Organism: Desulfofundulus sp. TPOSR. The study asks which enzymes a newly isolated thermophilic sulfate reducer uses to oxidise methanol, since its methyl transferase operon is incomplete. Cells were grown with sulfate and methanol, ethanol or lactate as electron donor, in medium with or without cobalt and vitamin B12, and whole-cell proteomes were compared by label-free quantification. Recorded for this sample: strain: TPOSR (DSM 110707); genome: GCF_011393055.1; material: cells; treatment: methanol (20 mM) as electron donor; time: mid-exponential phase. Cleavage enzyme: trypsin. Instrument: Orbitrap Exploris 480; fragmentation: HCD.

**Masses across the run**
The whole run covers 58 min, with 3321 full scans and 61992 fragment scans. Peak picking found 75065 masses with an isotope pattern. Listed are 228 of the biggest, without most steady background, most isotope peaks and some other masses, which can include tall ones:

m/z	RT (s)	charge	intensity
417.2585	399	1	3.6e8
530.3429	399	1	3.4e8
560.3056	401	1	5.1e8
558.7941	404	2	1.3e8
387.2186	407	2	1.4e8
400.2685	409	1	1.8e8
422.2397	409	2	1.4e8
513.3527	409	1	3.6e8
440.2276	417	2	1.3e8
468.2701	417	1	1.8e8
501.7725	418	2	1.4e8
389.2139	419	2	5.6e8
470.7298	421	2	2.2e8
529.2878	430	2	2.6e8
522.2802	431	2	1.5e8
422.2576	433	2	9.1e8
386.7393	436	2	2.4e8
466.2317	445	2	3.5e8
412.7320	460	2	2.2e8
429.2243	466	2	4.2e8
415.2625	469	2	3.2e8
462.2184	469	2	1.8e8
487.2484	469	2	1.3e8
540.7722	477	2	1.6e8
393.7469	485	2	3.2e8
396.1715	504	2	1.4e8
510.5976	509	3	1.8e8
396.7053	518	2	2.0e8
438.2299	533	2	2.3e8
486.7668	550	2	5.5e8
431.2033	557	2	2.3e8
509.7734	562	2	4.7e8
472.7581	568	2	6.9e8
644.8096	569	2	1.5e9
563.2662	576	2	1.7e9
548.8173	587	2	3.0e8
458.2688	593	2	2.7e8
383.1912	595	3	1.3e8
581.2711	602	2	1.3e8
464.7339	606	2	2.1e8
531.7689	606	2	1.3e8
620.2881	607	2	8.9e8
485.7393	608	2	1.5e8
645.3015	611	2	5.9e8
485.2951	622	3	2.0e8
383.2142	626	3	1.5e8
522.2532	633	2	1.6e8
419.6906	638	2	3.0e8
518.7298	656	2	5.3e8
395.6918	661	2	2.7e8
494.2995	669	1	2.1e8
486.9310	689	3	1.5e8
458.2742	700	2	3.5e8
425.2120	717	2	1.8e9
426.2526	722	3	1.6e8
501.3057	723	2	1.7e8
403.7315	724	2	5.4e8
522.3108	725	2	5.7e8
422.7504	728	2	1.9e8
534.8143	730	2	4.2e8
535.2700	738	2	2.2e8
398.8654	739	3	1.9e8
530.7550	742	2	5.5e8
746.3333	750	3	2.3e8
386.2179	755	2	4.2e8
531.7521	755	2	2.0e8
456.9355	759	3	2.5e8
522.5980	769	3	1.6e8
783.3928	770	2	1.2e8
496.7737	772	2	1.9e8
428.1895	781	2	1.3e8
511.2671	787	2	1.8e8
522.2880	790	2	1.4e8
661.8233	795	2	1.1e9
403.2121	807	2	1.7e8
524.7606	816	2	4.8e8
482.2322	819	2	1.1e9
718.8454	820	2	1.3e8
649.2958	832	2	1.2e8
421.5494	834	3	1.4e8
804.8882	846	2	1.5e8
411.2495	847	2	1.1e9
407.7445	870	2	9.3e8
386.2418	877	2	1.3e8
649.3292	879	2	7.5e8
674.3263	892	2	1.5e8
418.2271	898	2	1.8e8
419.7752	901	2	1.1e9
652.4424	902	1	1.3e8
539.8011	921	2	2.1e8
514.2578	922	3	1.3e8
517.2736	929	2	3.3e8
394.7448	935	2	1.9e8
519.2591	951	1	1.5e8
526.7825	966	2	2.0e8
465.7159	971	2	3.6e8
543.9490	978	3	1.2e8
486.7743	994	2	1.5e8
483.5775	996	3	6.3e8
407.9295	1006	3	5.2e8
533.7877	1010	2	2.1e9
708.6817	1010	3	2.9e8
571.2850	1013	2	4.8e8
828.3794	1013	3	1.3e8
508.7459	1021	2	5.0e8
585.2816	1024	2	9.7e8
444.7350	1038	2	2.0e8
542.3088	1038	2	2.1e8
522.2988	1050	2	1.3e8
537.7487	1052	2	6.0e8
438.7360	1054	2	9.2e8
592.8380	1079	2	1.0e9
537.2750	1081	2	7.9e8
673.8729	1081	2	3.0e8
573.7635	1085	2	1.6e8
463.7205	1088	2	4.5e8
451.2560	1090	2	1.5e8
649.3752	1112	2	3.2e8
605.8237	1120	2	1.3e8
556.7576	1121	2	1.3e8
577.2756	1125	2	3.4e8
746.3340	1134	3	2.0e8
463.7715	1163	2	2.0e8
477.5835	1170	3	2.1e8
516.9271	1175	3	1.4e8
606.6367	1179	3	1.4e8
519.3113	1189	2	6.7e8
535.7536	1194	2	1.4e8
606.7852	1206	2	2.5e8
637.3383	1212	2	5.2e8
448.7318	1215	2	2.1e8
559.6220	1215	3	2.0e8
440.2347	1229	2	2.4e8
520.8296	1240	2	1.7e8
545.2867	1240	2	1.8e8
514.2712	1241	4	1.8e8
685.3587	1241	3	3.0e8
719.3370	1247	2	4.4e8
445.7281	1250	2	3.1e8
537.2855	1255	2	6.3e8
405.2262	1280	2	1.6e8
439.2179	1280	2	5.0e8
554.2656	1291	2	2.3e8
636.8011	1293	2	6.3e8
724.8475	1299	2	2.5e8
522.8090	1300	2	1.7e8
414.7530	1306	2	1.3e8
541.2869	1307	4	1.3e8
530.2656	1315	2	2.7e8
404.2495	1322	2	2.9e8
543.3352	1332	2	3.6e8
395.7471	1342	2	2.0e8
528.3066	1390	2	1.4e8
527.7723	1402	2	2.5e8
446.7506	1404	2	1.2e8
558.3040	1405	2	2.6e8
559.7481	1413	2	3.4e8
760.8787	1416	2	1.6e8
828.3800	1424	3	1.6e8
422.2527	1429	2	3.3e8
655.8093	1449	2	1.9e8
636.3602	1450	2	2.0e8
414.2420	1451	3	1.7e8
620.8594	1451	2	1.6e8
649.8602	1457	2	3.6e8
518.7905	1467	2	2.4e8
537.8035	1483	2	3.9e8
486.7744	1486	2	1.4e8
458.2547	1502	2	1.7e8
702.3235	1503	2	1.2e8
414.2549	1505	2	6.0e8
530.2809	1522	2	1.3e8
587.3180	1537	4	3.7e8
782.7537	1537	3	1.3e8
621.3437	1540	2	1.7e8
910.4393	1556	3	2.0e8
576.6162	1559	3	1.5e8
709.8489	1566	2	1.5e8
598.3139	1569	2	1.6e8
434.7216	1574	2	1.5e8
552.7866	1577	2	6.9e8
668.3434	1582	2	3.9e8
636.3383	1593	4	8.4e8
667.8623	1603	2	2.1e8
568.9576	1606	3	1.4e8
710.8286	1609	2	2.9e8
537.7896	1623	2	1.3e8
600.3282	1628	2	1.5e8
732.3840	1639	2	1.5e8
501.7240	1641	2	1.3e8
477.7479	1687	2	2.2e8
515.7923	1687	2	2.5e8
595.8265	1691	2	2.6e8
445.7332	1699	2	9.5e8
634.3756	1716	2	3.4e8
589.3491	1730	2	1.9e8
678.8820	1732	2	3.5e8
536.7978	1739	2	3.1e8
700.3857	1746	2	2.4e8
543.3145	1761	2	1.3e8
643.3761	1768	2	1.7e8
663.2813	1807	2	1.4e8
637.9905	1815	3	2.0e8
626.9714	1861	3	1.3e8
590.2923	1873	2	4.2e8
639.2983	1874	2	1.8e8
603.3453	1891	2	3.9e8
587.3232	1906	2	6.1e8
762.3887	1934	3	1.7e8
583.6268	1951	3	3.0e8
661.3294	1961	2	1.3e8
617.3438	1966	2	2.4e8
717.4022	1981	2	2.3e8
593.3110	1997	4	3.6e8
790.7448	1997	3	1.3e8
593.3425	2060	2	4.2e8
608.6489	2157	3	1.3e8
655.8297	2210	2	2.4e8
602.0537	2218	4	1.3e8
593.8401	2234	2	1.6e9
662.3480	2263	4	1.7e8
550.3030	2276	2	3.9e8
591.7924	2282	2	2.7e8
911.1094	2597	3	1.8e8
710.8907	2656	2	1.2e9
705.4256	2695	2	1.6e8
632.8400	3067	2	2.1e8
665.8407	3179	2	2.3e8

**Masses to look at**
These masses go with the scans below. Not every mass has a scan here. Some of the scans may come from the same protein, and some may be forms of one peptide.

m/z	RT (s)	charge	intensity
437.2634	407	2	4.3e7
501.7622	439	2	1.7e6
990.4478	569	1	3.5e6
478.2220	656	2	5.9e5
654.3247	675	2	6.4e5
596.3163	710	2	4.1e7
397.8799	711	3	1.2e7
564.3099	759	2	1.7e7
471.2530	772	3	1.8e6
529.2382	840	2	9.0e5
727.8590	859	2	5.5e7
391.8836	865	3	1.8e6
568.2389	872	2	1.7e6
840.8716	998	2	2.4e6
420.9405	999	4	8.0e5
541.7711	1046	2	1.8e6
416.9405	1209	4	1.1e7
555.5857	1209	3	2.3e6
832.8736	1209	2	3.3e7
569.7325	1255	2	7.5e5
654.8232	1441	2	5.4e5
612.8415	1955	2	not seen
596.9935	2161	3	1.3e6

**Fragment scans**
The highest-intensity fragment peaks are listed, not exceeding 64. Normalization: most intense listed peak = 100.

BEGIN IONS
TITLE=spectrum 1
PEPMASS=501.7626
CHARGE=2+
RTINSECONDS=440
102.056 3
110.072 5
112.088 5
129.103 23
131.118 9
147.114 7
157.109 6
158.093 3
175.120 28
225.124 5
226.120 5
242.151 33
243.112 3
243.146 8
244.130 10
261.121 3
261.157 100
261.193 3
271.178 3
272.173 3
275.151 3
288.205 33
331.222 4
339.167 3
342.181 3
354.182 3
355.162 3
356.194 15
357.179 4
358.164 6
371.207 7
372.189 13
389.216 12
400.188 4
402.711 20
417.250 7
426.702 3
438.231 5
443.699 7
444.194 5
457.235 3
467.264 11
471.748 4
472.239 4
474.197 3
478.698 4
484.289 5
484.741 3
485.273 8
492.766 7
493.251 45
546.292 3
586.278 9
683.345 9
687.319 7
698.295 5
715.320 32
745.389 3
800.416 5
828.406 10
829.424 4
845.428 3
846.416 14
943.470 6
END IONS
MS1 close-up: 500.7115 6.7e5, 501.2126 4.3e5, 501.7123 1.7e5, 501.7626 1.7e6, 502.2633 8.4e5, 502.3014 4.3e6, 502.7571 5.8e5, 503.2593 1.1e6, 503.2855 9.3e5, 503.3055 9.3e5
Suggested sequence: RYHEELR - 99%
Fragment annotation:
y(1) 175.12
y(2) 288.21
y(3) 417.25
y(4) 546.29
y(5) 683.35
y(5) 2+ 342.18
y(6) 846.42
b(3) 457.24
b(4) 586.28
b(5) 715.32
b(5) 2+ 358.16
b(6) 828.41
y(1)-H2O 157.11
y(1)-NH3 158.09
y(2)-NH3 271.18
b(5)-NH3 698.30
a(6) 800.42
prec-NH3 2+ 493.25
imm(E) 102.06
imm(H) 110.07
imm(R-NH3) 112.09

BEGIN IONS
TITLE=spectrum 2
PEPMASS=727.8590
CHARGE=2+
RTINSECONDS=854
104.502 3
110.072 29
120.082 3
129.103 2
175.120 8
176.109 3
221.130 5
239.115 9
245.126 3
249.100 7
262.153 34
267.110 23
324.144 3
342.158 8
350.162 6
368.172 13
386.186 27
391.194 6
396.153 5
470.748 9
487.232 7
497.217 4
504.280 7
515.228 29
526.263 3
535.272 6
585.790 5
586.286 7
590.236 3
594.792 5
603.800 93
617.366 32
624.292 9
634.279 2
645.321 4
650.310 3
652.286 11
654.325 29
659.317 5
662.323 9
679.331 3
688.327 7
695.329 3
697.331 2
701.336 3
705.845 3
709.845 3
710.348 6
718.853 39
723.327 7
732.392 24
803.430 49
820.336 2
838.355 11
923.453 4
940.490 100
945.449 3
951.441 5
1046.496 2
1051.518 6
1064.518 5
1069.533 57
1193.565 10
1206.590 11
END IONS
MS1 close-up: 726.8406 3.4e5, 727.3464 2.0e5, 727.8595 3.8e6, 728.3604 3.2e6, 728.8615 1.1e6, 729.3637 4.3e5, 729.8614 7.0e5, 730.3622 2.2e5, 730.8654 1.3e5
Suggested sequence: FTHEHADLLESR - 99%
Fragment annotation:
y(1) 175.12
y(2) 262.15
y(3) 391.19
y(4) 504.28
y(5) 617.37
y(6) 732.39
y(7) 803.43
y(8) 940.49
y(8) 2+ 470.75
y(9) 1069.53
y(9) 2+ 535.27
y(10) 1206.59
y(10) 2+ 603.80
y(11) 2+ 654.33
b(3) 386.19
b(4) 515.23
b(5) 652.29
b(6) 723.33
b(7) 838.36
b(8) 951.44
b(9) 1064.52
b(10) 1193.57
y(2)-NH3 245.13
y(9)-H2O 1051.52
y(9)-H2O 2+ 526.26
y(10)-H2O 2+ 594.79
y(11)-H2O 2+ 645.32
b(3)-H2O 368.17
b(4)-H2O 497.22
b(5)-H2O 634.28
b(7)-H2O 820.34
a(2) 221.13
a(4) 487.23
a(5) 624.29
a(6) 695.33
prec-H2O 2+ 718.85
int. TH 239.12
int. HE-H2O 249.10
int. HE 267.11
imm(H) 110.07
imm(F) 120.08

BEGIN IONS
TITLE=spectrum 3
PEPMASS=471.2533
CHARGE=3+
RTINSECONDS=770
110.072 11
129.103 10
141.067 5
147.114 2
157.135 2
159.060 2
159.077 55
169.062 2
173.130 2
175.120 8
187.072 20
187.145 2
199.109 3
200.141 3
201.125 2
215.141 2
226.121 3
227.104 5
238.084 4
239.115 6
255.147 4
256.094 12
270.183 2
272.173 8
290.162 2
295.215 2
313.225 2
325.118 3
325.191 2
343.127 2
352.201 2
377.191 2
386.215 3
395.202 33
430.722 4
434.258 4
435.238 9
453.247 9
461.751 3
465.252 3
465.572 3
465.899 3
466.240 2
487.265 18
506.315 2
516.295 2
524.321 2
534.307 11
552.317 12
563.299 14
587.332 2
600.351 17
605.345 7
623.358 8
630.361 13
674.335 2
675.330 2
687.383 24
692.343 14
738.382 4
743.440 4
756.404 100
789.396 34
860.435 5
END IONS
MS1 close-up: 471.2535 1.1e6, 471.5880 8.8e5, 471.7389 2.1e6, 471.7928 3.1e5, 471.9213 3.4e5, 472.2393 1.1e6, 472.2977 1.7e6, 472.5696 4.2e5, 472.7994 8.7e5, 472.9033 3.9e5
Suggested sequence: HTLTVAPEEMKR - 99%
Fragment annotation:
y(1) 175.12
y(3) 434.26
y(4) 563.30
y(5) 692.34
y(6) 789.40
y(6) 2+ 395.20
y(7) 860.44
y(7) 2+ 430.72
b(2) 239.12
b(3) 352.20
b(4) 453.25
b(5) 552.32
b(6) 623.36
y(5)-H2O 674.34
b(4)-H2O 435.24
b(5)-H2O 534.31
b(6)-H2O 605.35
a(5) 524.32
prec-H2O 3+ 465.25
prec-NH3 3+ 465.57
imm(H) 110.07

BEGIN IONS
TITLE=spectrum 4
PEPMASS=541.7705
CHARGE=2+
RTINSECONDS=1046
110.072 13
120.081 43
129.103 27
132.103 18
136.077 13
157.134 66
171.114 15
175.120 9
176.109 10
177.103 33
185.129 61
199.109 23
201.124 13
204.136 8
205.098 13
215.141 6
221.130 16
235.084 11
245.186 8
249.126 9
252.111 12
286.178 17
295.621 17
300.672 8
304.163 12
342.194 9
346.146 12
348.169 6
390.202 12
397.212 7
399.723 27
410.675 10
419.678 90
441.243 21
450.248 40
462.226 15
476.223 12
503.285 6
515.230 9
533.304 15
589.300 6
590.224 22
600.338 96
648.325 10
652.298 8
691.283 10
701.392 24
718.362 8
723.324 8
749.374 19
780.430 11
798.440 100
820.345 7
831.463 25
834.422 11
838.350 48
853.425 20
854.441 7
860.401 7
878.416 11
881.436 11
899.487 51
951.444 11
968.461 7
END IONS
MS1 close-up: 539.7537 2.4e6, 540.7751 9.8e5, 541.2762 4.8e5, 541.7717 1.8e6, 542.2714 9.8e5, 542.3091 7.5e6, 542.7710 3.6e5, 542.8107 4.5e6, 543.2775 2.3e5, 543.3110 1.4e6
Against scan 2, this peptide measures about 372.18 Da lighter. Shared peaks include that scan's b(4), b(5), b(6), b(7) and b(8). Moved by the same mass: that scan's y(4) to 132.10 (y(1) here), y(5) to 245.19 (y(2) here), y(10) to 834.42 (y(7) here).
Suggested sequence: FTHEHADLL - 95%
Fragment annotation:
y(1) 132.10
y(2) 245.19
y(7) 834.42
b(2) 249.13
b(4) 515.23
b(5) 652.30
b(6) 723.32
b(7) 838.35
b(7) 2+ 419.68
b(8) 951.44
b(8) 2+ 476.22
b(7)-H2O 820.35
b(7)-H2O 2+ 410.68
a(2) 221.13
imm(H) 110.07
imm(F) 120.08

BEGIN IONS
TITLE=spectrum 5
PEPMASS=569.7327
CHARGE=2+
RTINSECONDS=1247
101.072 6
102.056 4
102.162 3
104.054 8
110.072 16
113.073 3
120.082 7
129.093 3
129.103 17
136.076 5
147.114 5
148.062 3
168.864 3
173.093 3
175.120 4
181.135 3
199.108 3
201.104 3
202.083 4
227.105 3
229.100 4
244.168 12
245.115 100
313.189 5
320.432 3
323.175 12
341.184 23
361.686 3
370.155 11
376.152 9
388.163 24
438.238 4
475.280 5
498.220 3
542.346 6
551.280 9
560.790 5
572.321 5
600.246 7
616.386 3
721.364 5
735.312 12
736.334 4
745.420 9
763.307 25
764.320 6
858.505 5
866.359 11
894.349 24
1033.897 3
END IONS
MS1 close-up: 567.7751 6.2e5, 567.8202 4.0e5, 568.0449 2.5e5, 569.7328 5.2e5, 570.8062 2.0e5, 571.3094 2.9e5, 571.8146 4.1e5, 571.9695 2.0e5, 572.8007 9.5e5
Suggested sequence: SYHPDYMPE - 99%
Fragment annotation:
y(1) 148.06
y(2) 245.12
y(3) 376.15
b(3) 388.16
b(5) 600.25
b(6) 763.31
b(7) 894.35
y(2)-H2O 227.11
b(3)-H2O 370.16
a(6) 735.31
a(7) 866.36
int. MP-CO 201.10
int. MP 229.10
imm(E) 102.06
imm(M) 104.05
imm(H) 110.07
imm(Y) 136.08

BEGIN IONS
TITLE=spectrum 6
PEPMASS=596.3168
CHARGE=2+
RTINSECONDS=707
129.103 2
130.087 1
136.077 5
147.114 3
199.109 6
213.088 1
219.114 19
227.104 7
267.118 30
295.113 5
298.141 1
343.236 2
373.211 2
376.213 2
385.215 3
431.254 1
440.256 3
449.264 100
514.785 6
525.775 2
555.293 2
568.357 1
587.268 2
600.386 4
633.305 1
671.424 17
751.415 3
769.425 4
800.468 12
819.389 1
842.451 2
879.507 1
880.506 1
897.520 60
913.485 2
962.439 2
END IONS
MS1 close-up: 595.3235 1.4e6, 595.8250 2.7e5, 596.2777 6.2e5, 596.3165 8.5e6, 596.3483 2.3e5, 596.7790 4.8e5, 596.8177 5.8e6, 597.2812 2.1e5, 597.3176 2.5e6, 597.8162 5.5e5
Suggested sequence: YMPEATRPVK - 99%
Fragment annotation:
y(1) 147.11
y(3) 343.24
y(5) 600.39
y(6) 671.42
y(7) 800.47
y(8) 897.52
y(8) 2+ 449.26
y(9) 2+ 514.79
b(2) 295.11
y(1)-H2O 129.10
y(1)-NH3 130.09
y(8)-H2O 879.51
y(8)-H2O 2+ 440.26
a(2) 267.12
int. PE-CO 199.11
int. PE 227.10
int. PEA 298.14
int. PEATR 555.29
imm(Y) 136.08
y(8)-H2O isotope 880.51

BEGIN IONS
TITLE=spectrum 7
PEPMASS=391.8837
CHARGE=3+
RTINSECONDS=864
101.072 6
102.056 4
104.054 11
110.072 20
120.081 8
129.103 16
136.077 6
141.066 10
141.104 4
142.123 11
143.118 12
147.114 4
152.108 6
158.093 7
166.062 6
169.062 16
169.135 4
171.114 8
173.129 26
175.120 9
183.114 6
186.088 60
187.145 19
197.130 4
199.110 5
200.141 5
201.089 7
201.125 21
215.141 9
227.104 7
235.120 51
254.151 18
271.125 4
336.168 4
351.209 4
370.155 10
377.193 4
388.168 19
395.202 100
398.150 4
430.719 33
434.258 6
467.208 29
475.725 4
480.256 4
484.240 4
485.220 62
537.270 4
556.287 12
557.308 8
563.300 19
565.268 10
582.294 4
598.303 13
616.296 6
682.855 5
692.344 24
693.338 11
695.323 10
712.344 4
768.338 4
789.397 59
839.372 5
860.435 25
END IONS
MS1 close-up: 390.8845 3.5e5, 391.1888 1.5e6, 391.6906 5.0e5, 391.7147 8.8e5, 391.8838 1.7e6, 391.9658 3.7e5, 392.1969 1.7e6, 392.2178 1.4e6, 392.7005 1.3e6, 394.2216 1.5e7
Compared with scan 3, this peptide measures about 238.11 Da lighter. The peaks in common include that scan's y(1), y(3), y(4), y(5), y(6), y(6) 2+, y(7) and y(7) 2+. Moved by the same mass: that scan's b(4) to 215.14 (b(2) here).
Suggested sequence: LTVAPEEMKR - 99%
Fragment annotation:
y(1) 175.12
y(3) 434.26
y(4) 563.30
y(5) 692.34
y(6) 789.40
y(6) 2+ 395.20
y(7) 860.44
y(7) 2+ 430.72
y(8) 2+ 480.26
b(2) 215.14
y(1)-NH3 158.09
b(2)-H2O 197.13
a(2) 187.15
imm(E) 102.06
imm(M) 104.05

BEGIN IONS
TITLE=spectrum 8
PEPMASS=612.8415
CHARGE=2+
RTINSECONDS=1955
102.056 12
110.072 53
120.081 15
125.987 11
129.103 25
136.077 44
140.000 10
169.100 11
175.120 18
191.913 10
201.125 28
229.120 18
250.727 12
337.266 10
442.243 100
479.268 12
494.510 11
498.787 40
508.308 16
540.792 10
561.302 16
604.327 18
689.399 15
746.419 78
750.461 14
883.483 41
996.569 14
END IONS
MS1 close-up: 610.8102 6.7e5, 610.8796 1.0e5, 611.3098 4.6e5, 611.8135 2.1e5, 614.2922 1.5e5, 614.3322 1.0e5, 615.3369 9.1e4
Suggested sequence: DIIHGKGTVER - 99%
Fragment annotation:
y(1) 175.12
y(5) 561.30
y(6) 689.40
y(7) 746.42
y(8) 883.48
y(8) 2+ 442.24
y(9) 996.57
y(9) 2+ 498.79
b(2) 229.12
b(4) 479.27
a(2) 201.13
prec-NH3 2+ 604.33
imm(E) 102.06
imm(H) 110.07

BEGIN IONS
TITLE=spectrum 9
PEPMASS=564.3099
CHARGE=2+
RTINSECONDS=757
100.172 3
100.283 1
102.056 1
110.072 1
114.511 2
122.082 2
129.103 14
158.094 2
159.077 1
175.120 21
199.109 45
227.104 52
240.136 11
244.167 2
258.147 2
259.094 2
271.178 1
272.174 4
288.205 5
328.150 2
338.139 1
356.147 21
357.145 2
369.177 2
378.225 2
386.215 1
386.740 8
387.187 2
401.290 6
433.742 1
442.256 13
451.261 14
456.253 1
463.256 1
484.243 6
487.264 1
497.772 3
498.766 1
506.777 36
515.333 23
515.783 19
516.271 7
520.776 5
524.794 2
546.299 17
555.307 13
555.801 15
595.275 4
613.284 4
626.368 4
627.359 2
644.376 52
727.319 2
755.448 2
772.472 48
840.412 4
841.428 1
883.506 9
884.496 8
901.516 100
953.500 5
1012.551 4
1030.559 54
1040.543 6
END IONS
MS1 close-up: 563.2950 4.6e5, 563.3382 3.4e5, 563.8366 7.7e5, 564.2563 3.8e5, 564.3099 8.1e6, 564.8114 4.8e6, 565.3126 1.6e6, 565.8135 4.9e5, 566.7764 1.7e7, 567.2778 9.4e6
Suggested sequence: PEEKENLLR - 99%
Fragment annotation:
y(1) 175.12
y(2) 288.21
y(3) 401.29
y(4) 515.33
y(5) 644.38
y(6) 772.47
y(6) 2+ 386.74
y(7) 901.52
y(7) 2+ 451.26
y(8) 1030.56
y(8) 2+ 515.78
b(2) 227.10
b(3) 356.15
b(4) 484.24
b(5) 613.28
b(7) 840.41
b(8) 953.50
y(1)-NH3 158.09
y(2)-NH3 271.18
y(5)-H2O 626.37
y(6)-NH3 755.45
y(6)-NH3 2+ 378.23
y(7)-H2O 883.51
y(7)-NH3 884.50
y(7)-H2O 2+ 442.26
y(8)-H2O 1012.55
y(8)-H2O 2+ 506.78
b(3)-H2O 338.14
b(5)-H2O 595.28
a(2) 199.11
a(3) 328.15
prec-H2O 2+ 555.31
prec-NH3 2+ 555.80
int. EK-H2O 240.14
int. EK 258.15
int. EE 259.09
int. EEK-H2O 369.18
int. EEK 387.19
imm(E) 102.06

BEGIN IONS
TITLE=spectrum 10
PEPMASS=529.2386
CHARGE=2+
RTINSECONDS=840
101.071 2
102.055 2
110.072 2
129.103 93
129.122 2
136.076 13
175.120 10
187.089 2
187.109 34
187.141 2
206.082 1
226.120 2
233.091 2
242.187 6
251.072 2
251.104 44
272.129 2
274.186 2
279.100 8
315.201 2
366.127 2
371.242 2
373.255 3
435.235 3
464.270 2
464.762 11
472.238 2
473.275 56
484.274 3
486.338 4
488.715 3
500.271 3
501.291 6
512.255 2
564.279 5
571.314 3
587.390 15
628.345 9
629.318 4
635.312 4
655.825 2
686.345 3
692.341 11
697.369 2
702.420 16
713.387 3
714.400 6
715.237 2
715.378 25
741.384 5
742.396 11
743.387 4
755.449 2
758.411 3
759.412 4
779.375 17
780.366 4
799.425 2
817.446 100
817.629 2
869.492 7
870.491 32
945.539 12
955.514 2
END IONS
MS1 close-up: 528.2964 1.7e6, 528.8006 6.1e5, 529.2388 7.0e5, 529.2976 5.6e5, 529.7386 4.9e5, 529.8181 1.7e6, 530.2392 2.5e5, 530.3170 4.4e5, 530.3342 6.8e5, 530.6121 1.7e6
Suggested sequence: DYSGAEIM(+15.99)R - 80%; another sequence or form - 20%
Fragment annotation:
y(1) 175.12
y(3) 435.24
y(4) 564.28
y(5) 635.31
y(6) 692.34
y(7) 779.38
b(2) 279.10
b(3) 366.13
y(3)-CH4SO 371.24
y(6)-CH4SO 628.35
y(7)-CH4SO 715.38
a(2) 251.10
imm(E) 102.06
imm(Y) 136.08

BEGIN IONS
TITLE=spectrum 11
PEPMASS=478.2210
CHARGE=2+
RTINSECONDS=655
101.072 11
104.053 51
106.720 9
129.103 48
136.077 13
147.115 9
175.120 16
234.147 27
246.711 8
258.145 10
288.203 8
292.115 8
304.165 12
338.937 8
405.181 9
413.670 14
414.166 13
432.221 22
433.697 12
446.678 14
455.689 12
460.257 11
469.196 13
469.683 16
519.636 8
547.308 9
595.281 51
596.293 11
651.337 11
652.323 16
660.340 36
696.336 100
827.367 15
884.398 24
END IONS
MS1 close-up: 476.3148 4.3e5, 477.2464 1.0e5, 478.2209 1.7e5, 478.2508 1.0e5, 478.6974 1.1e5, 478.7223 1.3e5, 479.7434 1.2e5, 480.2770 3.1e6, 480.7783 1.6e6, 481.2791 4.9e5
Suggested sequence: AGMTYQER - 99%
Fragment annotation:
y(1) 175.12
y(2) 304.17
y(3) 432.22
y(4) 595.28
y(5) 696.34
y(6) 827.37
y(7) 884.40
y(6)-H2O 2+ 405.18
y(7)-H2O 2+ 433.70
a(2) 101.07
imm(M) 104.05
imm(Y) 136.08

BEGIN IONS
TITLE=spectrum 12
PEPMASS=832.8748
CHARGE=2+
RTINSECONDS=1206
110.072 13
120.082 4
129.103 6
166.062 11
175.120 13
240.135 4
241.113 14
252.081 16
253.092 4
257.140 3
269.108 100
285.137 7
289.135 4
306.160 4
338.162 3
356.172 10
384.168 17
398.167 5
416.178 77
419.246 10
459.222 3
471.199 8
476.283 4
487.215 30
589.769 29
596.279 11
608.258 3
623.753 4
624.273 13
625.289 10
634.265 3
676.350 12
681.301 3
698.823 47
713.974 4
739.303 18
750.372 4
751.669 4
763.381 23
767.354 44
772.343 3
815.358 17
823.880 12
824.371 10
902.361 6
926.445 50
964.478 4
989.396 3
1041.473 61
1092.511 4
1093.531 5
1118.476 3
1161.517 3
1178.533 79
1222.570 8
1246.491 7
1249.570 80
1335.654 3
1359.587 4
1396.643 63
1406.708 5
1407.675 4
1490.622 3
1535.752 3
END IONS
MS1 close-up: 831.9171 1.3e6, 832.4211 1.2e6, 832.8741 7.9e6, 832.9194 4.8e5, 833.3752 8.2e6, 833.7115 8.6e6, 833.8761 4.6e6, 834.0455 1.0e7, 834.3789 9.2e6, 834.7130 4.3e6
Suggested sequence: MHFAHDYSGAEIMR - 99%
Fragment annotation:
y(1) 175.12
y(2) 306.16
y(3) 419.25
y(6) 676.35
y(7) 763.38
y(8) 926.45
y(9) 1041.47
y(10) 1178.53
y(10) 2+ 589.77
y(11) 1249.57
y(11) 2+ 625.29
y(12) 1396.64
y(12) 2+ 698.82
y(13) 2+ 767.35
b(2) 269.11
b(3) 416.18
b(4) 487.22
b(5) 624.27
b(6) 739.30
b(7) 902.36
b(8) 989.40
b(11) 1246.49
b(11) 2+ 623.75
b(12) 1359.59
b(13) 1490.62
y(2)-NH3 289.14
b(3)-H2O 398.17
a(2) 241.11
a(4) 459.22
a(5) 596.28
int. HD 253.09
int. HF-CO 257.14
int. HF 285.14
int. HFA 356.17
int. FAHD 471.20
imm(H) 110.07
imm(F) 120.08

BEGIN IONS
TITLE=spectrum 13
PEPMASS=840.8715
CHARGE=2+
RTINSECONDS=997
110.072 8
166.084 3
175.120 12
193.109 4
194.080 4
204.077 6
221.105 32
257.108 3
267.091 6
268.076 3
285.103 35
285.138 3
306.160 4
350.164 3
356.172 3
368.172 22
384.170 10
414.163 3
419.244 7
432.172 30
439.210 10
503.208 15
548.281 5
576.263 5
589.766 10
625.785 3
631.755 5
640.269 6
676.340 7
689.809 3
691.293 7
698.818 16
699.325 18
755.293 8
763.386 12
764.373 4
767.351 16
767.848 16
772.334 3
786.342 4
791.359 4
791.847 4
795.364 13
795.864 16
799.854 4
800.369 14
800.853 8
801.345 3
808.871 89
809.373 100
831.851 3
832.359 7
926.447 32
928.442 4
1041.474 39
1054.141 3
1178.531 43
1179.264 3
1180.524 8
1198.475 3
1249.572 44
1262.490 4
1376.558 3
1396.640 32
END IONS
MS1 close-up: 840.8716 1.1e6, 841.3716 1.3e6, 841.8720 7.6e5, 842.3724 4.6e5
Relative to scan 12, this peptide measures about 15.99 Da heavier. Recurring here: scan 12's y(8), y(9), y(10), y(10) 2+, y(11), y(12), y(12) 2+ and y(13) 2+. Shifted by that mass: scan 12's b(2) to 285.10, b(3) to 432.17, b(4) to 503.21, b(5) to 640.27, b(6) to 755.29.
Suggested sequence: M(+15.99)HFAHDYSGAEIMR - 99%
Fragment annotation:
y(1) 175.12
y(2) 306.16
y(3) 419.24
y(4) 548.28
y(6) 676.34
y(7) 763.39
y(8) 926.45
y(9) 1041.47
y(10) 1178.53
y(10) 2+ 589.77
y(11) 1249.57
y(12) 1396.64
y(12) 2+ 698.82
y(13) 2+ 767.35
b(2) 285.10
b(3) 432.17
b(4) 503.21
b(5) 640.27
b(6) 755.29
b(11) 1262.49
b(11) 2+ 631.76
y(12)-H2O 2+ 689.81
b(2)-CH4SO 221.11
b(2)-H2O 267.09
b(3)-CH4SO 368.17
b(3)-H2O 414.16
b(4)-CH4SO 439.21
b(6)-CH4SO 691.29
a(2) 257.11
prec-CH4SO 2+ 808.87
prec-H2O 2+ 831.85
prec-NH3 2+ 832.36
int. HF 285.14
int. HFA 356.17
imm(H) 110.07
y(12) 2+ isotope 699.33
y(13) 2+ isotope 767.85
prec-CH4SO 2+ isotope 809.37

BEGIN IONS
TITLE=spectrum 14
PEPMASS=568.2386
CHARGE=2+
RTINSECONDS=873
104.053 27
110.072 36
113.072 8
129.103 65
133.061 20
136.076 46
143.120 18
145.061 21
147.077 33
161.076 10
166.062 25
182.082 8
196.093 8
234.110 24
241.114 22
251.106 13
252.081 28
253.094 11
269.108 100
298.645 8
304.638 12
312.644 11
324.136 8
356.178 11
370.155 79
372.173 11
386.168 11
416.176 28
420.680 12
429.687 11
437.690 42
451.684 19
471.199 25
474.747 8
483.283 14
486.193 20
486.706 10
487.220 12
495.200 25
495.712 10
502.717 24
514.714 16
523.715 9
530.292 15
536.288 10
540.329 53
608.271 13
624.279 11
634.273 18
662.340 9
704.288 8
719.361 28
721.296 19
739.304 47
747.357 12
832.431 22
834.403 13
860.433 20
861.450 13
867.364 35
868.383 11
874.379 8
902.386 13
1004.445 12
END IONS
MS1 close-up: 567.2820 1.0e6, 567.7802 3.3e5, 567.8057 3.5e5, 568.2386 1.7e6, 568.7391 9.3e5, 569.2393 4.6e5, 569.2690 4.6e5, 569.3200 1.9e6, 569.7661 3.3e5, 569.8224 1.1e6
Relative to scan 12, the neutral mass is about 529.27 Da lighter. Shared peaks include scan 12's b(2), b(3), b(4), b(5) and b(6). Moved by the same mass, divided by the ion's charge: that scan's y(6) to 147.08 (y(2) here), y(7) to 234.11 (y(3) here), y(12) to 867.36 (y(8) here), y(13) 2+ to 502.72 (y(9) 2+ here).
Suggested sequence: MHFAHDYSGA - 99%
Fragment annotation:
y(2) 147.08
y(3) 234.11
y(8) 867.36
y(9) 1004.45
y(9) 2+ 502.72
b(2) 269.11
b(3) 416.18
b(4) 487.22
b(5) 624.28
b(5) 2+ 312.64
b(6) 739.30
b(6) 2+ 370.16
b(7) 2+ 451.68
b(8) 2+ 495.20
b(9) 2+ 523.72
b(6)-H2O 721.30
b(8)-H2O 2+ 486.19
b(9)-H2O 2+ 514.71
a(2) 241.11
int. SG 145.06
int. YS 251.11
int. HD 253.09
int. FAHD 471.20
imm(M) 104.05
imm(H) 110.07
imm(Y) 136.08

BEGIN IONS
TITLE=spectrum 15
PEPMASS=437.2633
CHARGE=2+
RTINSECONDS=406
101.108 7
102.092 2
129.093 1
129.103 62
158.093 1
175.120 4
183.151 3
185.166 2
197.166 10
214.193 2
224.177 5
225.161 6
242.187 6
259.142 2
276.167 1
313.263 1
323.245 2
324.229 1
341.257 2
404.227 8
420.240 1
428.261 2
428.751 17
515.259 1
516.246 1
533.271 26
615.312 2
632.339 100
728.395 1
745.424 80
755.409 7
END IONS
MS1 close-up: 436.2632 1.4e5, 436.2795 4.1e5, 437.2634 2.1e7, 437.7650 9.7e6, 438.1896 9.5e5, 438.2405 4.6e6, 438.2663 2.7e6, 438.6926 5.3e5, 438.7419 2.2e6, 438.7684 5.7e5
Suggested sequence: KLVEQTR - 99%
Fragment annotation:
y(1) 175.12
y(2) 276.17
y(3) 404.23
y(4) 533.27
y(5) 632.34
y(6) 745.42
b(2) 242.19
b(3) 341.26
y(1)-NH3 158.09
y(2)-NH3 259.14
y(4)-H2O 515.26
y(4)-NH3 516.25
y(5)-NH3 615.31
y(6)-NH3 728.40
b(2)-H2O 224.18
b(2)-NH3 225.16
b(3)-H2O 323.25
b(3)-NH3 324.23
a(1) 101.11
a(2) 214.19
a(3) 313.26
prec-H2O 2+ 428.26
prec-NH3 2+ 428.75

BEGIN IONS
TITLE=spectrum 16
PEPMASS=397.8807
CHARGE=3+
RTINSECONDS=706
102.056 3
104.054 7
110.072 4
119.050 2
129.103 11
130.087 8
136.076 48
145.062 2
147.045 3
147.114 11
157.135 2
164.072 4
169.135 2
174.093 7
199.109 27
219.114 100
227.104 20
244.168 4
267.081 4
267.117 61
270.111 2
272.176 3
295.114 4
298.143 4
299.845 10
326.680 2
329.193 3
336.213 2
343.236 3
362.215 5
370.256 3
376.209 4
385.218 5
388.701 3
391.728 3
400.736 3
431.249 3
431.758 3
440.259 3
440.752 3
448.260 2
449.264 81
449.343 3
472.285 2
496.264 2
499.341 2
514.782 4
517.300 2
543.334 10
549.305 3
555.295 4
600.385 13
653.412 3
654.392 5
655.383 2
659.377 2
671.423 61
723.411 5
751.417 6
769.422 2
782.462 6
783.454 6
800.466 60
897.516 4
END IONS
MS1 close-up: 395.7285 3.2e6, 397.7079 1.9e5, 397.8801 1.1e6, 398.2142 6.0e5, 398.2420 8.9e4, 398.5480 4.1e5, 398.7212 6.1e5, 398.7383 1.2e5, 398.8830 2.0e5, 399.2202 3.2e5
Same neutral mass as scan 6, in a different charge state and at about the same time. Recurring here: that scan's y(1), y(3), y(5), y(6), y(7), y(8), y(8) 2+ and y(9) 2+.
Suggested sequence: YMPEATRPVK - 99%
Fragment annotation:
y(1) 147.11
y(3) 343.24
y(4) 499.34
y(5) 600.39
y(6) 671.42
y(6) 2+ 336.21
y(7) 800.47
y(7) 2+ 400.74
y(8) 897.52
y(8) 2+ 449.26
y(8) 3+ 299.85
y(9) 2+ 514.78
b(2) 295.11
y(1)-H2O 129.10
y(1)-NH3 130.09
y(6)-H2O 653.41
y(6)-NH3 654.39
y(7)-H2O 782.46
y(7)-H2O 2+ 391.73
y(8)-H2O 2+ 440.26
y(8)-NH3 2+ 440.75
a(2) 267.12
int. PE-CO 199.11
int. PE 227.10
int. PEA 298.14
int. ATR 329.19
int. PEATR 555.30
imm(E) 102.06
imm(M) 104.05
imm(Y) 136.08

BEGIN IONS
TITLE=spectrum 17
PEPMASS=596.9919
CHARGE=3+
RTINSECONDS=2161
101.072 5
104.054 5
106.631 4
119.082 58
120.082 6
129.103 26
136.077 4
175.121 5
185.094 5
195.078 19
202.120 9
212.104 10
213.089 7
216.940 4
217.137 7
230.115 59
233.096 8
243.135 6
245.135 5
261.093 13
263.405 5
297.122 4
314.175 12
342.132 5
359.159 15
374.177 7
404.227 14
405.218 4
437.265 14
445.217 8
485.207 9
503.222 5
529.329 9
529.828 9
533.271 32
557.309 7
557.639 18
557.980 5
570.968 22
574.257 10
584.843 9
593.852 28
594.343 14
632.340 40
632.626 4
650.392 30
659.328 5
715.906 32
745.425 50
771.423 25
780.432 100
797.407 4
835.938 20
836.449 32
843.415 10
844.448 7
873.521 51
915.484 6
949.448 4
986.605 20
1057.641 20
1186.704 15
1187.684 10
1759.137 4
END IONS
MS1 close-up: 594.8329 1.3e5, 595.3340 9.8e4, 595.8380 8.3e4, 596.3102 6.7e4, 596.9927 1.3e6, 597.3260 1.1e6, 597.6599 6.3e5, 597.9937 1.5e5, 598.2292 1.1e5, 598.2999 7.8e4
Compared with scan 15, this peptide measures about 915.44 Da heavier. The peaks in common include that scan's y(1), y(3), y(4), y(5) and y(6).
Suggested sequence: TQEMLEAIKLVEQTR - 99%
Fragment annotation:
y(1) 175.12
y(3) 404.23
y(4) 533.27
y(5) 632.34
y(6) 745.43
y(7) 873.52
y(7) 2+ 437.27
y(8) 986.61
y(9) 1057.64
y(9) 2+ 529.33
y(10) 2+ 593.85
y(11) 2+ 650.39
y(12) 2+ 715.91
y(13) 2+ 780.43
b(2) 230.12
b(3) 359.16
y(10)-H2O 2+ 584.84
y(13)-H2O 2+ 771.42
b(2)-H2O 212.10
b(2)-NH3 213.09
b(3)-NH3 342.13
a(2) 202.12
int. ML-CO 217.14
int. EM-CO 233.10
int. LE 243.14
int. ML 245.14
int. EM 261.09
int. LEA 314.18
int. EML 374.18
int. MLEA 445.22
int. EMLE 503.22
imm(Q) 101.07
imm(M) 104.05
y(9) 2+ isotope 529.83

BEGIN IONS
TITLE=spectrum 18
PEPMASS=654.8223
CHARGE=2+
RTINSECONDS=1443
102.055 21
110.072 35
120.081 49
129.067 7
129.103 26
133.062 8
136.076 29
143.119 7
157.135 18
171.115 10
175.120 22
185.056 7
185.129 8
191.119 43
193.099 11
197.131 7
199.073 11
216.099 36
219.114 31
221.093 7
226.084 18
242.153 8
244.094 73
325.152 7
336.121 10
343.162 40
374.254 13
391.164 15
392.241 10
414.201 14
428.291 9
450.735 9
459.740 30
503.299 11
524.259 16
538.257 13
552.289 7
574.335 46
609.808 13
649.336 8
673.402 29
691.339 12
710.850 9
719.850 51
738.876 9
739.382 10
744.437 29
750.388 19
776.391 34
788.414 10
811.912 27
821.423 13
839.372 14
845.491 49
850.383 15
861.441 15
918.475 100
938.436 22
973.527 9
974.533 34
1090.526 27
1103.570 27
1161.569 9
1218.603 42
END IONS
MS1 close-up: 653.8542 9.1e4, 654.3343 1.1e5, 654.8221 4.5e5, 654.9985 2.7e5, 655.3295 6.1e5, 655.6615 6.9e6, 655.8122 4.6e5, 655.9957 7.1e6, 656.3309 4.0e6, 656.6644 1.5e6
Suggested sequence: FAGDPATMETIR - 99%
Fragment annotation:
y(1) 175.12
y(5) 649.34
y(6) 750.39
y(7) 821.42
y(8) 918.48
y(8) 2+ 459.74
y(10) 1090.53
y(11) 1161.57
b(2) 219.11
b(4) 391.16
y(8)-H2O 2+ 450.74
a(2) 191.12
int. AGD 244.09
imm(E) 102.06
imm(F) 120.08

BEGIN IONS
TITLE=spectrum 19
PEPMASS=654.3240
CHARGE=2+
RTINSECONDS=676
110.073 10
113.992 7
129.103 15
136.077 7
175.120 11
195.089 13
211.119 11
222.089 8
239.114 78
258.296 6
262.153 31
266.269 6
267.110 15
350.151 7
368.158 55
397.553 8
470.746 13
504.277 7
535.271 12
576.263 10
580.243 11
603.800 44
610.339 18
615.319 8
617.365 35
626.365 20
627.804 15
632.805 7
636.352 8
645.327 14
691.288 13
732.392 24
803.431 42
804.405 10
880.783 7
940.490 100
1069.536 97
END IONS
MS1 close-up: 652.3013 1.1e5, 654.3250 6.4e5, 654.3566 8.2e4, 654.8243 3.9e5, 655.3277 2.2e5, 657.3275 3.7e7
Against scan 2, this peptide measures about 147.07 Da lighter. Shared peaks include scan 2's y(5), y(6), y(7), y(8), y(8) 2+, y(9), y(9) 2+ and y(10) 2+. Moved by the same mass: that scan's b(3) to 239.11 (b(2) here), b(4) to 368.16 (b(3) here), b(7) to 691.29 (b(6) here).
Suggested sequence: THEHADLLESR - 99%
Fragment annotation:
y(1) 175.12
y(2) 262.15
y(4) 504.28
y(5) 617.37
y(6) 732.39
y(7) 803.43
y(8) 940.49
y(8) 2+ 470.75
y(9) 1069.54
y(9) 2+ 535.27
y(10) 2+ 603.80
b(2) 239.11
b(3) 368.16
b(6) 691.29
b(3)-H2O 350.15
a(2) 211.12
int. HE 267.11
imm(H) 110.07

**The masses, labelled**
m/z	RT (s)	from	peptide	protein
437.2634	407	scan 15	KLVEQTR	Succinate dehydrogenase / fumarate reductase flavoprotein subunit (A0A1M6L904)
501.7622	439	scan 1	RYHEELR	Succinate dehydrogenase / fumarate reductase flavoprotein subunit (A0A1M6L904)
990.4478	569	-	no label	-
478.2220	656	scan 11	AGMTYQER	Threonine synthase (A0A1M6ALV0)
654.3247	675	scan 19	THEHADLLESR	Succinate dehydrogenase / fumarate reductase flavoprotein subunit (A0A1M6L904)
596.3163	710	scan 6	YMPEATRPVK	Succinate dehydrogenase / fumarate reductase flavoprotein subunit (A0A1M6L904)
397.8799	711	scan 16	YMPEATRPVK	Succinate dehydrogenase / fumarate reductase flavoprotein subunit (A0A1M6L904)
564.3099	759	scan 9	PEEKENLLR	Succinate dehydrogenase / fumarate reductase flavoprotein subunit (A0A1M6L904)
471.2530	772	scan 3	HTLTVAPEEMKR	Threonine synthase (A0A1M6ALV0)
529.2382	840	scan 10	DYSGAEIM(+15.99)R (uncertain)	Succinate dehydrogenase / fumarate reductase flavoprotein subunit (A0A1M6L904), if the peptide is right
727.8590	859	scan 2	FTHEHADLLESR	Succinate dehydrogenase / fumarate reductase flavoprotein subunit (A0A1M6L904)
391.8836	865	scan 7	LTVAPEEMKR	Threonine synthase (A0A1M6ALV0)
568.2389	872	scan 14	MHFAHDYSGA	Succinate dehydrogenase / fumarate reductase flavoprotein subunit (A0A1M6L904)
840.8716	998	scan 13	M(+15.99)HFAHDYSGAEIMR	Succinate dehydrogenase / fumarate reductase flavoprotein subunit (A0A1M6L904)
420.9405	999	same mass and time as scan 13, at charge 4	M(+15.99)HFAHDYSGAEIMR	Succinate dehydrogenase / fumarate reductase flavoprotein subunit (A0A1M6L904)
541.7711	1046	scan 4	FTHEHADLL	Succinate dehydrogenase / fumarate reductase flavoprotein subunit (A0A1M6L904)
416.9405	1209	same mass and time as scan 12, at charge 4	MHFAHDYSGAEIMR	Succinate dehydrogenase / fumarate reductase flavoprotein subunit (A0A1M6L904)
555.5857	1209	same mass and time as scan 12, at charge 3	MHFAHDYSGAEIMR	Succinate dehydrogenase / fumarate reductase flavoprotein subunit (A0A1M6L904)
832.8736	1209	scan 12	MHFAHDYSGAEIMR	Succinate dehydrogenase / fumarate reductase flavoprotein subunit (A0A1M6L904)
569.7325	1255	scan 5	SYHPDYMPE	Succinate dehydrogenase / fumarate reductase flavoprotein subunit (A0A1M6L904)
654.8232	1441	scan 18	FAGDPATMETIR	Threonine synthase (A0A1M6ALV0)
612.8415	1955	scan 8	DIIHGKGTVER	Succinate dehydrogenase / fumarate reductase flavoprotein subunit (A0A1M6L904)
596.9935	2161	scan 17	TQEMLEAIKLVEQTR	Succinate dehydrogenase / fumarate reductase flavoprotein subunit (A0A1M6L904)

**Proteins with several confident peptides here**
- Scans 1, 2, 4, 5, 6, 8, 9, 12, 13, 14, 15, 16, 17 and 19: 12 peptides of Succinate dehydrogenase / fumarate reductase flavoprotein subunit (SAMN02745219_03089, A0A1M6L904, Desulfofundulus thermosubterraneus). These scans cover residues 3-17, 30-53, 62-73, 207-220, 394-404 and 505-511 of its 533 residues. Scan 10 may belong here too.
- Scans 3, 7, 11 and 18: 4 peptides of Threonine synthase (SAMN02745219_00187, A0A1M6ALV0, Desulfofundulus thermosubterraneus). These scans cover residues 47-54, 376-387 and 480-491 of its 501 residues.